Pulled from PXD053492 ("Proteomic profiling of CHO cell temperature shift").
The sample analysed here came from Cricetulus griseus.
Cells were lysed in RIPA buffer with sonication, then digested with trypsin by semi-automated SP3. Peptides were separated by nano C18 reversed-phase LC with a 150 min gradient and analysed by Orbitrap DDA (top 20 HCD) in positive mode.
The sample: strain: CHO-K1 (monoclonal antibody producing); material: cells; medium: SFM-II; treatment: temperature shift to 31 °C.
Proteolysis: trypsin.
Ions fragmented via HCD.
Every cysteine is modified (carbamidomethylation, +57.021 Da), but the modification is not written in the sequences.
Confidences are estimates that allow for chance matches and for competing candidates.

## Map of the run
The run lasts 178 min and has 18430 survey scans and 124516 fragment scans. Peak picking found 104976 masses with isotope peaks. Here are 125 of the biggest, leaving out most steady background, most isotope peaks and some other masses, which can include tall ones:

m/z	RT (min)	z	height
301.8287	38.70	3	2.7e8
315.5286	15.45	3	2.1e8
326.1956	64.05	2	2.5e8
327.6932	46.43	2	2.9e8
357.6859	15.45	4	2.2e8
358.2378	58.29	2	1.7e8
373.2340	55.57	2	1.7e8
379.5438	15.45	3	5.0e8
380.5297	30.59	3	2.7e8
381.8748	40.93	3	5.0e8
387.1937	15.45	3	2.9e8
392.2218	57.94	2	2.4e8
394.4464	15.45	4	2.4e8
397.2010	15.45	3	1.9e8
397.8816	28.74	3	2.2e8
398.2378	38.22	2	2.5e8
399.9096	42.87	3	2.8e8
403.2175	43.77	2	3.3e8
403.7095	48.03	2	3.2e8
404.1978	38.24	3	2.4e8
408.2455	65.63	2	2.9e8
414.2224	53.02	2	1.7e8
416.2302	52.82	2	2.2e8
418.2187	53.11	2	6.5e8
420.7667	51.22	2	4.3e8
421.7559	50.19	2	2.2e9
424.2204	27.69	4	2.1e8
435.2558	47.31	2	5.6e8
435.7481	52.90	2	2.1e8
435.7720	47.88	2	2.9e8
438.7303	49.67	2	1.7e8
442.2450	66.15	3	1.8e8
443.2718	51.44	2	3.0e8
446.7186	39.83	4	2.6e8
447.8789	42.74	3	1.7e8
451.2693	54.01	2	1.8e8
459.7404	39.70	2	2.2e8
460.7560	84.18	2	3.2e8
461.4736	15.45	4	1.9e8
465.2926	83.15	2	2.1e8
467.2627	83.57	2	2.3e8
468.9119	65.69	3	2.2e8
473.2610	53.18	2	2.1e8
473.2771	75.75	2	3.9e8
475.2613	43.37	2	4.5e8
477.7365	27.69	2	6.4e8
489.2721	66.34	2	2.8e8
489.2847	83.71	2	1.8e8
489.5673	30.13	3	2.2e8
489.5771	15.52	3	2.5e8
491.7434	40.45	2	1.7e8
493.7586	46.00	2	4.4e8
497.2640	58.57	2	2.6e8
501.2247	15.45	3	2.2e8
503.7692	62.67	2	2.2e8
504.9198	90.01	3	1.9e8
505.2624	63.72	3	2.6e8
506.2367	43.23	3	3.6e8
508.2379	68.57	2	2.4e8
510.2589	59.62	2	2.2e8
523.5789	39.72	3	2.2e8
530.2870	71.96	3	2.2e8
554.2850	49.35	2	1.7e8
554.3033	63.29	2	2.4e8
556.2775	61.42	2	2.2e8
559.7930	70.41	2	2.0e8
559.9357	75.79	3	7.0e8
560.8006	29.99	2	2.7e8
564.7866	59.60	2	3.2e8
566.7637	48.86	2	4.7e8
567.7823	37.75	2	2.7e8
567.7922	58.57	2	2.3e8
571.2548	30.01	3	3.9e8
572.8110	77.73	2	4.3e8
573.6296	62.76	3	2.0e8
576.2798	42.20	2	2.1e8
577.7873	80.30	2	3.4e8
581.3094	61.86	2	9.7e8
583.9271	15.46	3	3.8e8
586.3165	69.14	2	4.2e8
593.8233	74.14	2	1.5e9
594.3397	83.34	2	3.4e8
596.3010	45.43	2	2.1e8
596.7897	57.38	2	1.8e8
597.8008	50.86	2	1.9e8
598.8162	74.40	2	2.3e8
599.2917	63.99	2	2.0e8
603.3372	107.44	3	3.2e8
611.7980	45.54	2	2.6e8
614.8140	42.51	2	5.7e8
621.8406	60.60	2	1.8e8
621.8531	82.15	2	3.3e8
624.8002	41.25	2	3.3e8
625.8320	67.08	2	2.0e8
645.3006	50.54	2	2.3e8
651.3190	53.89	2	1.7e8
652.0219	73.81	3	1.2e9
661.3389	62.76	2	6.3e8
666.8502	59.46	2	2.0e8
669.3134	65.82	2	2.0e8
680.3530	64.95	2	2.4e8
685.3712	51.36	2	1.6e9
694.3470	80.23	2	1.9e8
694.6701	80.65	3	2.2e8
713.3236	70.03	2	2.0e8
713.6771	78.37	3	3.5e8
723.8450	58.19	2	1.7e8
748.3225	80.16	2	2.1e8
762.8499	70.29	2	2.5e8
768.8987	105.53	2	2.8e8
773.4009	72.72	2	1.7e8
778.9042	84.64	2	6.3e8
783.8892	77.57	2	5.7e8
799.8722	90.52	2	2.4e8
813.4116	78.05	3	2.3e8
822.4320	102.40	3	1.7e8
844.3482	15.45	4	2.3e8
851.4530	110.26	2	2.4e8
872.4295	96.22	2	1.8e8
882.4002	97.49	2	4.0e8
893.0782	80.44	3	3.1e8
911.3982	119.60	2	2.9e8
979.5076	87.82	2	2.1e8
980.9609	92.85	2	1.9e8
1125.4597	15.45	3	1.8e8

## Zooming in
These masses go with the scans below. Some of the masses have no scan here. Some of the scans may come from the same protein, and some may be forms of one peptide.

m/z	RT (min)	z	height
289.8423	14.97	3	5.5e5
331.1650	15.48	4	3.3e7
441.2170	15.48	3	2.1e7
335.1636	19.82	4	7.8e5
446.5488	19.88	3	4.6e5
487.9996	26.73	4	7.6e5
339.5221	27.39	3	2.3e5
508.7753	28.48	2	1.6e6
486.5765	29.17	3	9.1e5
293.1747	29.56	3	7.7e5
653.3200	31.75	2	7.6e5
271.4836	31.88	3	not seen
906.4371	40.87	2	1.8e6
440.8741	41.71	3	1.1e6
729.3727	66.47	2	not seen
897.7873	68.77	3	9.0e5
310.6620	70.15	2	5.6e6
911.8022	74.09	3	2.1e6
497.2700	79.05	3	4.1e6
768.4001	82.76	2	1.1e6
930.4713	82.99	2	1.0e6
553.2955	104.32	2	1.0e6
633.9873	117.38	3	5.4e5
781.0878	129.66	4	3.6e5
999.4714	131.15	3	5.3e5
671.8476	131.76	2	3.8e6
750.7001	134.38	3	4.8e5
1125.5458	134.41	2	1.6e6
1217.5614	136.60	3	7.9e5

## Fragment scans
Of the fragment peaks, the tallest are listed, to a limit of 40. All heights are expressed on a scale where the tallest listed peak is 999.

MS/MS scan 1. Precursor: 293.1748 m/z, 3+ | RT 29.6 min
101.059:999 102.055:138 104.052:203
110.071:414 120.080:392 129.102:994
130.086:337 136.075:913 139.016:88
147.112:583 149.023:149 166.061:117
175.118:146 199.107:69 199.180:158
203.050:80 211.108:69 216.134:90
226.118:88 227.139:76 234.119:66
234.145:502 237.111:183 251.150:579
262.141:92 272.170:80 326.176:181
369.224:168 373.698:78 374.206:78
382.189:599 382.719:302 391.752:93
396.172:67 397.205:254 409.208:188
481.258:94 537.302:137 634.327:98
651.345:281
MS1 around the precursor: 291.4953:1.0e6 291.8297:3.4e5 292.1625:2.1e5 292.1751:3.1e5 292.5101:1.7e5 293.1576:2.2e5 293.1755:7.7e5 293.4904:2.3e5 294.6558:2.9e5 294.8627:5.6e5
Fragment matches:
147.112 y1
262.141 y2
409.208 y3
537.302 y4
651.345 y5
326.176 y5(2+)
382.719 y6(2+)
129.102 y1-H2O
130.086 y1-NH3
374.206 y6-NH3(2+)
199.180 a2
120.080 Imm-F
Best match: LLNKFDK
Estimated confidence: near certain

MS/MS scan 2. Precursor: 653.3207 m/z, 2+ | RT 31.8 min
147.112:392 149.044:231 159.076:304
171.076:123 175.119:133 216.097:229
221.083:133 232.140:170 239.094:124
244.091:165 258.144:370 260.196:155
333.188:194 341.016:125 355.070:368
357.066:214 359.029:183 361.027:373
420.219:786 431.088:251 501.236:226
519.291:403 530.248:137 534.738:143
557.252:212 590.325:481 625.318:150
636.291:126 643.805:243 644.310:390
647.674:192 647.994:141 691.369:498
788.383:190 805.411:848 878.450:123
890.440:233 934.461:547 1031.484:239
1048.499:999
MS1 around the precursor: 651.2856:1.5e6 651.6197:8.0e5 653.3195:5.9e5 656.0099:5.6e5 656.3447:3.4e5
Fragment matches:
175.119 y1
232.140 y2
333.188 y3
420.219 y4
519.291 y5
590.325 y6
691.369 y7
805.411 y8
934.461 y9
1048.499 y10
159.076 b2
258.144 b3
501.236 b5
788.383 y8-NH3
1031.484 y10-NH3
644.310 p-H2O(2+)
216.097 internal-NT
244.091 internal-NE
Best match: TGVNENTAVSTGR
Estimated confidence: near certain

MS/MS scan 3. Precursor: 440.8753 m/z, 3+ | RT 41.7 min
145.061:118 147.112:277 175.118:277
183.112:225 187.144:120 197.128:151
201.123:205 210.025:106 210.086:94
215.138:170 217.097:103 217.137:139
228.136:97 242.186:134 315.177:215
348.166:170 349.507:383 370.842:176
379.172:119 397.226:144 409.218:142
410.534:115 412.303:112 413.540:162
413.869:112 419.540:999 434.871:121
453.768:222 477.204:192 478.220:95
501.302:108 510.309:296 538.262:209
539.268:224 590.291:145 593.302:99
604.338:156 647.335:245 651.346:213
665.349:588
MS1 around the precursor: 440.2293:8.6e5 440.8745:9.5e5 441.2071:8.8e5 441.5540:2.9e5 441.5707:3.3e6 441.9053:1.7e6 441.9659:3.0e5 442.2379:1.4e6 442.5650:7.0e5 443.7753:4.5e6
Fragment matches:
175.118 y1
379.172 y3
370.842 y9(3+)
348.166 b3
477.204 b4
590.291 b5
315.177 y3-CH4SO
539.268 y5-CH4SO
478.220 y8-H2O(2+)
183.112 a2
419.540 p-CH4SO(3+)
434.871 p-H2O(3+)
Best match: (pyro)-QVHEIQSHM(ox)GR
Estimated confidence: near certain

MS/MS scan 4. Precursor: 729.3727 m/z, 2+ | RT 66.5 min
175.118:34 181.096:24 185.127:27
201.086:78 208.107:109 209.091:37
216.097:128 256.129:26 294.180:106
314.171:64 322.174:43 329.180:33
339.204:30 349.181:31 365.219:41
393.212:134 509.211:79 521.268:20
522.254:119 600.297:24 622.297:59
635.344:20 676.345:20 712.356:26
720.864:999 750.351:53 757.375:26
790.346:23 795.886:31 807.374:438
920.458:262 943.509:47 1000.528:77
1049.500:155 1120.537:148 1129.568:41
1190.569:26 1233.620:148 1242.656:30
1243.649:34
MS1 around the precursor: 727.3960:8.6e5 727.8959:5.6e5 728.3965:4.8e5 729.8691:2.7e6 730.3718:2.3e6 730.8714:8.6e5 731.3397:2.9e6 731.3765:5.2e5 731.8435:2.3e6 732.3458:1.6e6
Fragment matches:
676.345 y6
943.509 y9
1000.528 y10
1129.568 y11
1242.656 y12
216.097 b2
329.180 b3
720.864 p-NH3(2+)
314.171 internal-AEI
1243.649 y12 13C
Best match: SQLEGPGLSAEIEK
Estimated confidence: very likely
Probable second peptide in the scan: QPIAEIGQICSSR (2+, m/z 729.87): y1 175.118, b3 339.204, y3 349.181, y4 509.211, y5 622.297, y6 750.351, y7 807.374, y8 920.458, y9 1049.500, y10 1120.537, y11 1233.620

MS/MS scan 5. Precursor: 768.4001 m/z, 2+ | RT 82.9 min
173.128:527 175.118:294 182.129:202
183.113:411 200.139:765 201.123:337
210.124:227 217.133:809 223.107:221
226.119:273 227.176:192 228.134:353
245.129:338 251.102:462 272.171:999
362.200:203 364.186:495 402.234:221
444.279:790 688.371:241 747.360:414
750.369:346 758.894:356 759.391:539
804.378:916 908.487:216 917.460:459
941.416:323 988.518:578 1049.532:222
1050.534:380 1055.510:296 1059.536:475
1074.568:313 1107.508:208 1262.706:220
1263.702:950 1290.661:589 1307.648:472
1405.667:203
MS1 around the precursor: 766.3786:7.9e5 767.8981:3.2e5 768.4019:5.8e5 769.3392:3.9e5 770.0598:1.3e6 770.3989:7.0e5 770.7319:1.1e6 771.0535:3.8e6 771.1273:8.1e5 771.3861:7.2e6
Fragment matches:
402.234 y4
747.360 y8
804.378 y9
917.460 y10
988.518 y11
1059.536 y12
251.102 b2
364.186 b3
200.139 y2-H2O
201.123 y2-NH3
223.107 a2
759.391 p-H2O(2+)
228.134 internal-LGG
Best match: SYLLAALGGNSSPSAK
Estimated confidence: near certain

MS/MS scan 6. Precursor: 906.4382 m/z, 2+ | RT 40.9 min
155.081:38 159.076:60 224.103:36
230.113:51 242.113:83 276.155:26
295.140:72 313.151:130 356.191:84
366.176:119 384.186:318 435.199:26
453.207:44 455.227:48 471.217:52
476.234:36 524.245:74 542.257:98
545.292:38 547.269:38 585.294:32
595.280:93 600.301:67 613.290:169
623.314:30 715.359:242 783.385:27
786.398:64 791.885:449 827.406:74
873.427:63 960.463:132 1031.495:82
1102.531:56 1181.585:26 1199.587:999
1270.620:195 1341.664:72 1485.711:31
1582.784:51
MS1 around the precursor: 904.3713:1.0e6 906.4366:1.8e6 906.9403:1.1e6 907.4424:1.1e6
Fragment matches:
276.155 y2
476.234 y4
547.269 y5
715.359 y7
786.398 y8
873.427 y9
960.463 y10
1031.495 y11
1102.531 y12
1199.587 y13
600.301 y13(2+)
1270.620 y14
1341.664 y15
1485.711 y17
1582.784 y18
791.885 y18(2+)
827.406 y19(2+)
159.076 b2
230.113 b3
384.186 b5
471.217 b6
542.257 b7
613.290 b8
1181.585 y13-H2O
366.176 b5-H2O
453.207 b6-H2O
524.245 b7-H2O
595.280 b8-H2O
356.191 a5
585.294 a8
155.081 internal-PG
224.103 internal-PGS-H2O
242.113 internal-PGS
313.151 internal-APGS
Best match: SAAPGSAAPAASSAPAAAEEK
Estimated confidence: near certain

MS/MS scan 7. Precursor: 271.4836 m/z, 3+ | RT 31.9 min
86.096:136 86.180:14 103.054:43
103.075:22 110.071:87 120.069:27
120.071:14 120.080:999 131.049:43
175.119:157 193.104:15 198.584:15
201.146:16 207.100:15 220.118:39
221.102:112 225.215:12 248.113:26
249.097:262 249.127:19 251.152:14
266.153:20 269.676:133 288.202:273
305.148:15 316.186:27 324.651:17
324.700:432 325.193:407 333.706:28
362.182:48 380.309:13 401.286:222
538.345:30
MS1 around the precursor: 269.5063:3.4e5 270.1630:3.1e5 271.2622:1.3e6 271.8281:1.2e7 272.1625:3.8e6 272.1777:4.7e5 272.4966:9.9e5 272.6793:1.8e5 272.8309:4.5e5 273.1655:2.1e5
Fragment matches:
175.119 y1
288.202 y2
401.286 y3
201.146 y3(2+)
86.096 Imm-L/I
Best match: (pyro)-QWGGLLR
Estimated confidence: likely

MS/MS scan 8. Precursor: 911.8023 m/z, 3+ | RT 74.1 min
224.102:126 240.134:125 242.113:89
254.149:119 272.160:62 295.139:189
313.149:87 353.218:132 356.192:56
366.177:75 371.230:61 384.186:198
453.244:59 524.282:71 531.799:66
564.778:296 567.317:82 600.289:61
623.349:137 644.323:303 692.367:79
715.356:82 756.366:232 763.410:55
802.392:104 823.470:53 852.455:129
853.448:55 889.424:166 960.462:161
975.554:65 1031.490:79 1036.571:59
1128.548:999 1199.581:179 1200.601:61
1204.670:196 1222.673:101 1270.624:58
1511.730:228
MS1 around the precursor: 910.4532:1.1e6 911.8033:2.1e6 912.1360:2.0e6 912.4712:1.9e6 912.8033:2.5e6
Fragment matches:
644.323 y6
715.356 y7
802.392 y8
889.424 y9
960.462 y10
1031.490 y11
1128.548 y12
564.778 y12(2+)
1199.581 y13
1270.624 y14
1511.730 y17
756.366 y17(2+)
272.160 b3
371.230 b4
823.470 b10
1222.673 b15
254.149 b3-H2O
353.218 b4-H2O
975.554 b12-H2O
1204.670 b15-H2O
224.102 internal-PGS-H2O
240.134 internal-AAP
242.113 internal-PGS
313.149 internal-APGS
384.186 internal-PGSAA
453.244 internal-PAGGAV
Best match: LASVPAGGAVAVSAAPGSAAPAASSAPAAEEK
Estimated confidence: very likely

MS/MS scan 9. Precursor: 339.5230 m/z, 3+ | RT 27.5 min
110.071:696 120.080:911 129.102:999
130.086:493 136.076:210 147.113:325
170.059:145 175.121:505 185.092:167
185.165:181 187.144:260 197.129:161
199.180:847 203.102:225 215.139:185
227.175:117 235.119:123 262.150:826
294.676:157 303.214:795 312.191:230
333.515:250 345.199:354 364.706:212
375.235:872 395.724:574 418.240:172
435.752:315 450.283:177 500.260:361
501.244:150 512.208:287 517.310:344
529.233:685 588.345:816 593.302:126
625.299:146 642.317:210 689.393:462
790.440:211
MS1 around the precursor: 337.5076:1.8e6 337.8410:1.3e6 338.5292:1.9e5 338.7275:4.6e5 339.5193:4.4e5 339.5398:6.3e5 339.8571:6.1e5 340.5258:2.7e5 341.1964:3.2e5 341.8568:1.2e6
Fragment matches:
175.121 y1
262.150 y2
375.235 y3
529.233 b4
642.317 b5
512.208 b4-NH3
625.299 b5-NH3
501.244 a4
333.515 p-H2O(3+)
Best match: QRDELLSR
Estimated confidence: very likely
Probable second peptide in the scan: IITTAVDKR (3+, m/z 339.54): b2 227.175, y2 303.214, y3 418.240, y4 517.310, y5 588.345, y6 689.393, y7 790.440

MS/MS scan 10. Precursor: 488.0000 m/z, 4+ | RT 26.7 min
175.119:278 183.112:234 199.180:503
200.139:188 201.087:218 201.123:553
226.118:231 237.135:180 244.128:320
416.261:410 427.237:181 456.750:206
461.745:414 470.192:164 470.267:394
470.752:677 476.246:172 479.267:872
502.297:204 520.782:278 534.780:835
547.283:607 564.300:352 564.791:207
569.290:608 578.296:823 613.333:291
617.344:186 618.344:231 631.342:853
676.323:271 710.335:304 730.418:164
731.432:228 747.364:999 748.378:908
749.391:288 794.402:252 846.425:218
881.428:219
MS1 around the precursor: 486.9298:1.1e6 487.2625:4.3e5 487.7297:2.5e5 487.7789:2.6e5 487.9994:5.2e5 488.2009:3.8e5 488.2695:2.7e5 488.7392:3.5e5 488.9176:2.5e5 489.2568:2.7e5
Fragment matches:
502.297 y4
631.342 y5
794.402 y6
881.428 y7
846.425 y15(2+)
427.237 b8(2+)
470.752 b9(2+)
534.780 b10(2+)
578.296 b11(2+)
613.333 y5-H2O
461.745 b9-H2O(2+)
569.290 b11-H2O(2+)
Best match: RTPGRPTSSQSYEQNIK
Estimated confidence: very likely
Probable second peptide in the scan: EVAEADSVR (2+, m/z 488.24): y1 175.119, y4 476.246, y5 547.283, y6 676.323, y7 747.364

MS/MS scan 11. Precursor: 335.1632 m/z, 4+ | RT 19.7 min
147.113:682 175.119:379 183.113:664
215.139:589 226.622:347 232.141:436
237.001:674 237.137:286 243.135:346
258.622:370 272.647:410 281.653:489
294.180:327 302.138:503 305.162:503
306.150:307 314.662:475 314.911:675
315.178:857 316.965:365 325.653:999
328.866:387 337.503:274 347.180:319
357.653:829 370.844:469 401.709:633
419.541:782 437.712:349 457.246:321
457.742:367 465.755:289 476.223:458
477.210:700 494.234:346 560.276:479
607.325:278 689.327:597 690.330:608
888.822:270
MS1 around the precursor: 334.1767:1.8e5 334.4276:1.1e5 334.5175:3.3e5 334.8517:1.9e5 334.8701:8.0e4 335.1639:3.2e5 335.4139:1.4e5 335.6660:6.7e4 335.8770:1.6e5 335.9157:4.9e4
Compared with scan 3, this peptide measures about 17.02 Da heavier. Shared peaks include scan 3's y1 and y9(3+). Shifted by that mass: that scan's b4 to 494.234, b5 to 607.325.
Fragment matches:
175.119 y1
232.141 y2
258.622 y4(2+)
302.138 y5(2+)
370.844 y9(3+)
494.234 b4
607.325 b5
315.178 y3-CH4SO
226.622 y4-CH4SO(2+)
357.653 y6-NH3(2+)
347.180 b3-H2O
476.223 b4-H2O
477.210 b4-NH3
Best match: QVHEIQSHM(ox)GR
Estimated confidence: near certain

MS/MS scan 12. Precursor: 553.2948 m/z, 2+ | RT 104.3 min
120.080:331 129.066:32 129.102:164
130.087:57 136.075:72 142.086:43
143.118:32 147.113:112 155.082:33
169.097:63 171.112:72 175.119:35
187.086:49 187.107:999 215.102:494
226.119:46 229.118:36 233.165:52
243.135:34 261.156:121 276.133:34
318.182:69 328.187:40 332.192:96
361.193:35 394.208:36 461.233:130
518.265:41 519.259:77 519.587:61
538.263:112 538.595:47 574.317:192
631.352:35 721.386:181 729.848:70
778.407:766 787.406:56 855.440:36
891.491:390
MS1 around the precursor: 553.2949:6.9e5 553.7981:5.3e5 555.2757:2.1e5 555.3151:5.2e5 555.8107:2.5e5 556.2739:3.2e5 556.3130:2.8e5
Fragment matches:
147.113 y1
261.156 y2
332.192 y3
461.233 y4
574.317 y5
721.386 y6
361.193 y6(2+)
778.407 y7
891.491 y8
215.102 b2
328.187 b3
129.102 y1-H2O
130.087 y1-NH3
187.107 a2
143.118 internal-LG-CO
171.112 internal-LG
243.135 internal-LE
318.182 internal-LGF
120.080 Imm-F
Best match: DVLGFLEANK
Estimated confidence: near certain

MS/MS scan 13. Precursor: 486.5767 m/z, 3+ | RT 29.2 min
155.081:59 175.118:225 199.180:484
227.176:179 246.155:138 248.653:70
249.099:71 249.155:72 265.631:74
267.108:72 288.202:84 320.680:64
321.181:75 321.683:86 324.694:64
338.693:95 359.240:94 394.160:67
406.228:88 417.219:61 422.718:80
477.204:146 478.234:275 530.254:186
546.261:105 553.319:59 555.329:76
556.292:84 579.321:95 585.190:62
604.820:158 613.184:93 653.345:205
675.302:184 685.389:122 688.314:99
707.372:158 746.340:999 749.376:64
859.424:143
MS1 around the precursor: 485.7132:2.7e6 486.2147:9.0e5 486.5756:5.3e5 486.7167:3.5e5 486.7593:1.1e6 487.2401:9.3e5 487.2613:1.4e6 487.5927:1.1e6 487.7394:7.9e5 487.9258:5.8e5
Fragment matches:
175.118 y1
530.254 y4
265.631 y4(2+)
688.314 y6
Best match: QKELEAASAPEER
Estimated confidence: very likely
Probable second peptide in the scan: LLAEENQR (2+, m/z 486.76): b2 227.176, y3 417.219, y4 546.261, y5 675.302, y6 746.340, y7 859.424

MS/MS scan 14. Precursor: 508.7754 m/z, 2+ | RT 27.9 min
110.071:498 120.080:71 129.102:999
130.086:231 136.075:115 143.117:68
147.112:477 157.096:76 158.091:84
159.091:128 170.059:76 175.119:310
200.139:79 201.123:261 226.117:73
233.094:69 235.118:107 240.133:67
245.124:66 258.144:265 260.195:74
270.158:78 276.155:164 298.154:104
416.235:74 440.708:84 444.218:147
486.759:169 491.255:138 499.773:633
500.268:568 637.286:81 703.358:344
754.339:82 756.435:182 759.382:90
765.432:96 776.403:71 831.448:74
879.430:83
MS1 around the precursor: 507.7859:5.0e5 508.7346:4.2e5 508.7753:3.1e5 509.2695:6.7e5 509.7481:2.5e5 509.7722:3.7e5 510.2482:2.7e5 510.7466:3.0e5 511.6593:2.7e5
Fragment matches:
175.119 y1
158.091 y1-NH3
245.124 y2-NH3
499.773 p-H2O(2+)
500.268 p-NH3(2+)
Best match: QRDELLSR
Estimated confidence: toss-up

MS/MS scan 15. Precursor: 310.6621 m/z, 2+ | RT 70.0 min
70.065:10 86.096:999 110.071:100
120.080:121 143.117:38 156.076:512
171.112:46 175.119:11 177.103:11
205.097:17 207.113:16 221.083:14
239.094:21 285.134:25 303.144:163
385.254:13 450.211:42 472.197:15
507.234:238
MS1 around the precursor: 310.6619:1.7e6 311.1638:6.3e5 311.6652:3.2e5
Fragment matches: no ion series assigned
Best match: no confident match

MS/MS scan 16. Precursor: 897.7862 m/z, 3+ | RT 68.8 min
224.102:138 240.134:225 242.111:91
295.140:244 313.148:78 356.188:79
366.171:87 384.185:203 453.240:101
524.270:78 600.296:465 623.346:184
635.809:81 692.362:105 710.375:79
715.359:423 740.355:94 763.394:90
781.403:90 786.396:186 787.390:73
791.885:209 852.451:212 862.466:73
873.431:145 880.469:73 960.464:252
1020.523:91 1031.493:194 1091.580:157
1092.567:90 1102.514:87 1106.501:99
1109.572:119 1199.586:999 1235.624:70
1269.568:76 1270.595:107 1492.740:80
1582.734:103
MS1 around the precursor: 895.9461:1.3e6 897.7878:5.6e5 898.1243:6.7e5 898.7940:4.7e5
Relative to scan 6, the neutral mass is about 879.47 Da heavier. Shared peaks include that scan's y7, y8, y9, y10, y11, y13, y13(2+) and y18(2+).
Fragment matches:
715.359 y7
786.396 y8
873.431 y9
960.464 y10
1031.493 y11
1199.586 y13
600.296 y13(2+)
635.809 y14(2+)
791.885 y18(2+)
710.375 b9
240.134 b3-H2O
692.362 b9-H2O
862.466 b11-H2O
1091.580 b14-H2O
224.102 internal-PGS-H2O
242.111 internal-PGS
313.148 internal-APGS
384.185 internal-PGSAA
Best match: ASVPAGGAVAVSAAPGSAAPAASSAPAAAEEK
Estimated confidence: very likely

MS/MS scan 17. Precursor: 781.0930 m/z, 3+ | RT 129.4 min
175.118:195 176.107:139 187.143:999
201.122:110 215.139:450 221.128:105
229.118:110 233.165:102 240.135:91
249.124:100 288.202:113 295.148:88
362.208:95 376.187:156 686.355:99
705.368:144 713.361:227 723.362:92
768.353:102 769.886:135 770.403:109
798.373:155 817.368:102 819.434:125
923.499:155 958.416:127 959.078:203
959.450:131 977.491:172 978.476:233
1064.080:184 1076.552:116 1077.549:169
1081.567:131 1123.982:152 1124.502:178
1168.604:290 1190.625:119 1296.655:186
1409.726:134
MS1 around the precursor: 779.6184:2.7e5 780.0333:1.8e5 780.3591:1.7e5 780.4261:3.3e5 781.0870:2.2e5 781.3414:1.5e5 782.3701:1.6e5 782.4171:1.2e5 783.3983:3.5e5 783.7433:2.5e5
Fragment matches:
175.118 y1
798.373 y7
1081.567 y10
1168.604 y11
1296.655 y12
1409.726 y13
705.368 y13(2+)
769.886 y14(2+)
819.434 y15(2+)
215.139 b2
362.208 b3
187.143 a2
201.122 internal-LD-CO
229.118 internal-LD
376.187 internal-FLD
Best match: TLFLDLVELQSGLIQGDHSVR selected as M+1
Estimated confidence: near certain

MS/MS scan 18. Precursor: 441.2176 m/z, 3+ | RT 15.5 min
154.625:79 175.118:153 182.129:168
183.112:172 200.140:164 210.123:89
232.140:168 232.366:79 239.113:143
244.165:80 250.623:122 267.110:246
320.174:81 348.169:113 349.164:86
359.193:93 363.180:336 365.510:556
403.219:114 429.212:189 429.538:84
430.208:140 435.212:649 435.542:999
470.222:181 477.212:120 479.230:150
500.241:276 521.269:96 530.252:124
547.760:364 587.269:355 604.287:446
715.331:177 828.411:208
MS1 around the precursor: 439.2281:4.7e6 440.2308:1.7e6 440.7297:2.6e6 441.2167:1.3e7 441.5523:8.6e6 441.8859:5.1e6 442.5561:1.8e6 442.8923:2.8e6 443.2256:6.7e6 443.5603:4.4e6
Against scan 11, this peptide measures about 15.99 Da lighter. Shared peaks include that scan's y1 and y2. Moved by the same mass, divided by the ion's charge: that scan's y4(2+) to 250.623, y9(3+) to 365.510.
Fragment matches:
175.118 y1
232.140 y2
363.180 y3
500.241 y4
250.623 y4(2+)
587.269 y5
715.331 y6
828.411 y7
479.230 y8(2+)
547.760 y9(2+)
365.510 y9(3+)
349.164 y6-H2O(2+)
470.222 y8-H2O(2+)
210.123 b2-H2O
348.169 b3-NH3
477.212 b4-NH3
200.140 a2
435.212 p-H2O(3+)
435.542 p-NH3(3+)
239.113 internal-HE-CO
267.110 internal-HE
Best match: QVHEIQSHMGR
Estimated confidence: near certain

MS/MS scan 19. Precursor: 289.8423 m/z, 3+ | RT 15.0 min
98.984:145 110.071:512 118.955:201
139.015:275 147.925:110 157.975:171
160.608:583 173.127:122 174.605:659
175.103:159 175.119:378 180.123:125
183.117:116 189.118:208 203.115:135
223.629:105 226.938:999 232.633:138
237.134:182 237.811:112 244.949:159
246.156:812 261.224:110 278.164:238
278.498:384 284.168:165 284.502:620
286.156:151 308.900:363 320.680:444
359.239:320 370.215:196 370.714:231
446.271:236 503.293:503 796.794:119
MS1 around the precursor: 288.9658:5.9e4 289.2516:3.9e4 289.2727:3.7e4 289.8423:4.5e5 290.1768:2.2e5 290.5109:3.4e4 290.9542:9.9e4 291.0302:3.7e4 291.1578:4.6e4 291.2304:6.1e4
Fragment matches:
175.119 y1
246.156 y2
359.239 y3
180.123 y3(2+)
446.271 y4
503.293 y5
320.680 y6(2+)
370.215 y7(2+)
183.117 b3(2+)
174.605 b3-NH3(2+)
203.115 b4-NH3(2+)
284.168 p-NH3(3+)
237.134 internal-VH
110.071 Imm-H
Best match: KVHGSLAR
Estimated confidence: near certain

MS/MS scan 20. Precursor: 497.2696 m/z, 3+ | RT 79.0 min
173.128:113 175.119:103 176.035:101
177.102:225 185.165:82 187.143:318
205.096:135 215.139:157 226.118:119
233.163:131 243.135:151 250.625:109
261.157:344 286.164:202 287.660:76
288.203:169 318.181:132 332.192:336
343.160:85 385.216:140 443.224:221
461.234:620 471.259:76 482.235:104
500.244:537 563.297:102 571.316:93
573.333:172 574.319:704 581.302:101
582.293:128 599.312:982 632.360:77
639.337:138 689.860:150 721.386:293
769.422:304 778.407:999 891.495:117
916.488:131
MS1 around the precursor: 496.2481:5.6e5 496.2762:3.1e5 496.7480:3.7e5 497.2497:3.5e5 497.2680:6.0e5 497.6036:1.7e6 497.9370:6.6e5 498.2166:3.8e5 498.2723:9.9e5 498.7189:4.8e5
Compared with scan 12, the neutral mass is about 384.21 Da heavier. Shared peaks include that scan's y2, y3, y4, y5, y6, y7 and y8. Moved by the same mass: scan 12's b2 to 599.312 (b5 here).
Fragment matches:
261.157 y2
332.192 y3
461.234 y4
574.319 y5
287.660 y5(2+)
721.386 y6
778.407 y7
891.495 y8
385.216 b3
500.244 b4
250.625 b4(2+)
599.312 b5
769.422 b7
916.488 b8
443.224 y4-H2O
482.235 b4-H2O
581.302 b5-H2O
582.293 b5-NH3
571.316 a5
177.102 internal-GF-CO
205.096 internal-GF
215.139 internal-LE-CO
243.135 internal-LE
318.181 internal-LGF
343.160 internal-QDV
Best match: KQQDVLGFLEANK
Estimated confidence: near certain

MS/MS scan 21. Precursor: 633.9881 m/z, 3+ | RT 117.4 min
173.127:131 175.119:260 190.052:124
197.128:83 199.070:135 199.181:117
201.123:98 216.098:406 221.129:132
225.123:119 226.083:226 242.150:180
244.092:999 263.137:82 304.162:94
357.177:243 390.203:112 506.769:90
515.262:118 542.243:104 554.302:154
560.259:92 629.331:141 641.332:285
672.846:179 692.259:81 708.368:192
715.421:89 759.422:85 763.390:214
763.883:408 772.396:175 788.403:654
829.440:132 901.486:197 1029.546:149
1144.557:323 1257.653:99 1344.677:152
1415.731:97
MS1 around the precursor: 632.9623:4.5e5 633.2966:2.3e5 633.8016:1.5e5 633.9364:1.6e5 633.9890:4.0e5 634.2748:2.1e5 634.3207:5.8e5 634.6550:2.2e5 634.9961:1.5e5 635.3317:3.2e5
Fragment matches:
175.119 y1
304.162 y2
554.302 y4
641.332 y5
788.403 y6
901.486 y7
1029.546 y8
1257.653 y10
629.331 y10(2+)
1344.677 y11
672.846 y11(2+)
1415.731 y12
708.368 y12(2+)
772.396 y13(2+)
515.262 y13(3+)
244.092 b2
357.177 b3
763.390 y13-H2O(2+)
763.883 y13-NH3(2+)
226.083 b2-H2O
216.098 a2
173.127 internal-SI-CO
201.123 internal-SI
242.150 internal-IQ
Best match: NEIQASIDQIFSHLER
Estimated confidence: near certain

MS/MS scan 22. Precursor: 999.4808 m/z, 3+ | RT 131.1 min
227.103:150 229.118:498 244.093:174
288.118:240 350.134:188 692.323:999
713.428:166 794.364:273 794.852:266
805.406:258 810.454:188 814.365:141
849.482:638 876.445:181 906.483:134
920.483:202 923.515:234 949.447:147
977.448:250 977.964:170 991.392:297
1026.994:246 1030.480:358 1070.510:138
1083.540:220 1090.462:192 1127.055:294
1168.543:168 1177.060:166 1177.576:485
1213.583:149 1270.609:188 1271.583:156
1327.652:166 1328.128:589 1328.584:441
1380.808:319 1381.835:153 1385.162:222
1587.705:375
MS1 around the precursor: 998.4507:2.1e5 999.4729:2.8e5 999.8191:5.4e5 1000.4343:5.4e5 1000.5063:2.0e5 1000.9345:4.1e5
Fragment matches: no ion series assigned
Best match: not identified

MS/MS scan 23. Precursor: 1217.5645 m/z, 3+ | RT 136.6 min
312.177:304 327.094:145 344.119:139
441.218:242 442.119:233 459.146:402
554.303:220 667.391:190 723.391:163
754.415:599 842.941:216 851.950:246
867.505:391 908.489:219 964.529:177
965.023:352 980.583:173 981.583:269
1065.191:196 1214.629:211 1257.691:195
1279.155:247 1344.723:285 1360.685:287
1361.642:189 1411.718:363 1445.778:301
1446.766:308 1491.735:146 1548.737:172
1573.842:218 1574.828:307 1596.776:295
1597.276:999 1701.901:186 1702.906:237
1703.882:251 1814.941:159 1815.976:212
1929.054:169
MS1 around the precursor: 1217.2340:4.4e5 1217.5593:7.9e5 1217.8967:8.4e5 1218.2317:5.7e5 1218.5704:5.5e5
Fragment matches:
312.177 y2
441.218 y3
554.303 y4
667.391 y5
754.415 y6
867.505 y7
980.583 y8
1257.691 y10
1344.723 y11
1445.778 y12
723.391 y12(2+)
1574.828 y13
1702.906 y14
851.950 y14(2+)
1815.976 y15
908.489 y15(2+)
1929.054 y16
965.023 y16(2+)
1214.629 y21(2+)
1279.155 y22(2+)
1360.685 y23(2+)
1596.776 y27(2+)
344.119 b3
459.146 b4
842.941 y14-H2O(2+)
327.094 b3-NH3
442.119 b4-NH3
1597.276 y27(2+) 13C
Best match: NDNDPNCTYEGDNNVLLQQ(deam)TSNYLLSLLEHR
Estimated confidence: toss-up
Also possible: NDNDPNCTYEGDNNVLLQ(deam)QTSNYLLSLLEHR [toss-up]
The site of the modification is ambiguous.

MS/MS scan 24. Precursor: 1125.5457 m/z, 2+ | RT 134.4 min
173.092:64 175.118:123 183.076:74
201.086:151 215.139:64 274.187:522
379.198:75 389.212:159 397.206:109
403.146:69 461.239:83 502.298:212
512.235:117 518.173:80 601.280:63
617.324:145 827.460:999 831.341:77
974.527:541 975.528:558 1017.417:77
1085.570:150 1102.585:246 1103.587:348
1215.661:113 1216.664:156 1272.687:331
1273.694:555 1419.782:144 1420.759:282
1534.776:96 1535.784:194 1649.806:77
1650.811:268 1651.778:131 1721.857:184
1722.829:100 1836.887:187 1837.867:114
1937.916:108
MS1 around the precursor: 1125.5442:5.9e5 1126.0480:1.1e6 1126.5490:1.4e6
Fragment matches:
175.118 y1
274.187 y2
389.212 y3
502.298 y4
617.324 y5
827.460 y7
974.527 y8
1102.585 y9
1215.661 y10
1272.687 y11
1534.776 y13
1649.806 y14
201.086 b2
601.280 b6
831.341 b8
1085.570 y9-NH3
183.076 b2-H2O
397.206 b4-H2O
512.235 b5-H2O
1017.417 b10-H2O
173.092 a2
215.139 internal-LT
403.146 internal-TDAD
975.528 y8 13C
1216.664 y10 13C
Best match: EALTDADDFGLQFPIDLDVR
Estimated confidence: near certain

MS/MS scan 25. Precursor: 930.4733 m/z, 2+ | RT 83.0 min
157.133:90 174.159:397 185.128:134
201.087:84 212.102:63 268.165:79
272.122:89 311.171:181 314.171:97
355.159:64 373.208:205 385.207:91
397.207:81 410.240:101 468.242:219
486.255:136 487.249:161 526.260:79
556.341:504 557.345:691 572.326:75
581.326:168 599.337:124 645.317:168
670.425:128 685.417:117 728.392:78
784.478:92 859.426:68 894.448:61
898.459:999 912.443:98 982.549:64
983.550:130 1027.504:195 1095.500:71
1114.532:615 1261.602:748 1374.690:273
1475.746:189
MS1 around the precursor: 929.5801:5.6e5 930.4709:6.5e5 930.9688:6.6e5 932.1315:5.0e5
Fragment matches:
373.208 y3
487.249 y4
645.317 y6
898.459 y9
1027.504 y10
1114.532 y11
1261.602 y12
1374.690 y13
1475.746 y14
185.128 b2
314.171 b3
385.207 b4
486.255 b5
599.337 b6
468.242 b5-H2O
581.326 b6-H2O
728.392 b7-H2O
157.133 a2
201.087 internal-AE
212.102 internal-NP
272.122 internal-AEA
526.260 internal-PGVSAN
Best match: LAEATLFSEPGVSANPEK
Estimated confidence: near certain

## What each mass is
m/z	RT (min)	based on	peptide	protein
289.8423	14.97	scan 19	KVHGSLAR	FAU
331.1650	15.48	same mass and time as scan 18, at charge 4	QVHEIQSHMGR	Gosr2
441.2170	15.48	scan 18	QVHEIQSHMGR	Gosr2
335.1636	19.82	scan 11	QVHEIQSHM(ox)GR	Gosr2
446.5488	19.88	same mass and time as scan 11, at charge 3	QVHEIQSHM(ox)GR	Gosr2
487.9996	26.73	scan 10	RTPGRPTSSQSYEQNIK	Eukaryotic translation initiation factor 4E type 2 (G3IEV7)
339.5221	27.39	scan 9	QRDELLSR	Gosr2
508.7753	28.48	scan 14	QRDELLSR (uncertain)	Gosr2, if the peptide is right
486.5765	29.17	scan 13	QKELEAASAPEER	Eif4g3
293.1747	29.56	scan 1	LLNKFDK	Asph
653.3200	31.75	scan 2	TGVNENTAVSTGR	EH domain binding protein 1 (A0A8C2N4I8)
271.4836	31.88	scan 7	(pyro)-QWGGLLR (uncertain)	Plscr3, if the peptide is right
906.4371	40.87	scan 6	SAAPGSAAPAASSAPAAAEEK	Rplp2
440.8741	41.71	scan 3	(pyro)-QVHEIQSHM(ox)GR	Gosr2
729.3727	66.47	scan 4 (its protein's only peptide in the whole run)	SQLEGPGLSAEIEK	Ptpdc1 (rests on one peptide)
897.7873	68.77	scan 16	ASVPAGGAVAVSAAPGSAAPAASSAPAAAEEK	Rplp2
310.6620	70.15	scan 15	no label	-
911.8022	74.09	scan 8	LASVPAGGAVAVSAAPGSAAPAASSAPAAEEK	a variant or close relative of Rplp2
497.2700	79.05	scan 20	KQQDVLGFLEANK	SH3 domain-binding glutamic acid-rich-like protein 1 (A0A061I0I3)
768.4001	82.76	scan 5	SYLLAALGGNSSPSAK	Rplp2
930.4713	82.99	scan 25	LAEATLFSEPGVSANPEK	Aak1
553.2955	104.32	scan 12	DVLGFLEANK	SH3 domain-binding glutamic acid-rich-like protein 1 (A0A061I0I3)
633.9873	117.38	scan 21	NEIQASIDQIFSHLER	Gosr2
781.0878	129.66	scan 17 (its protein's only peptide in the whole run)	TLFLDLVELQSGLIQGDHSVR selected as M+1	Acox3 (rests on one peptide)
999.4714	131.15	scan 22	no label	-
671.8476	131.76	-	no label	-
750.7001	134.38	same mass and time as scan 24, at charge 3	EALTDADDFGLQFPIDLDVR	Plscr3
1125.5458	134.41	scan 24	EALTDADDFGLQFPIDLDVR	Plscr3
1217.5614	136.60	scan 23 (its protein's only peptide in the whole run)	NDNDPNCTYEGDNNVLLQQ(deam)TSNYLLSLLEHR (site uncertain)	Acox3 (rests on one peptide)

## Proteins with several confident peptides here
- Scans 3, 9, 11, 18 and 21: 3 peptides of Golgi SNAP receptor complex member 2 (Gosr2, A0A8C2MW78). These scans cover residues 11-21, 35-50 and 100-107 of its 212 residues. Scan 14 may belong here too.
- Scans 5, 6, 8 and 16: 4 peptides of Large ribosomal subunit protein P2 (Rplp2, G3I3H2) or of its close relatives.
- Scans 12 and 20: 2 peptides of SH3 domain-binding glutamic acid-rich-like protein 1 (H671_xg20330, A0A061I0I3). These scans cover residues 44-56 of its 153 residues.
- Scans 17 and 23: 2 peptides of Peroxisomal acyl-coenzyme A oxidase 3 (Acox3, A0A9J7EZI5). These scans cover residues 474-494 and 544-574 of its 802 residues.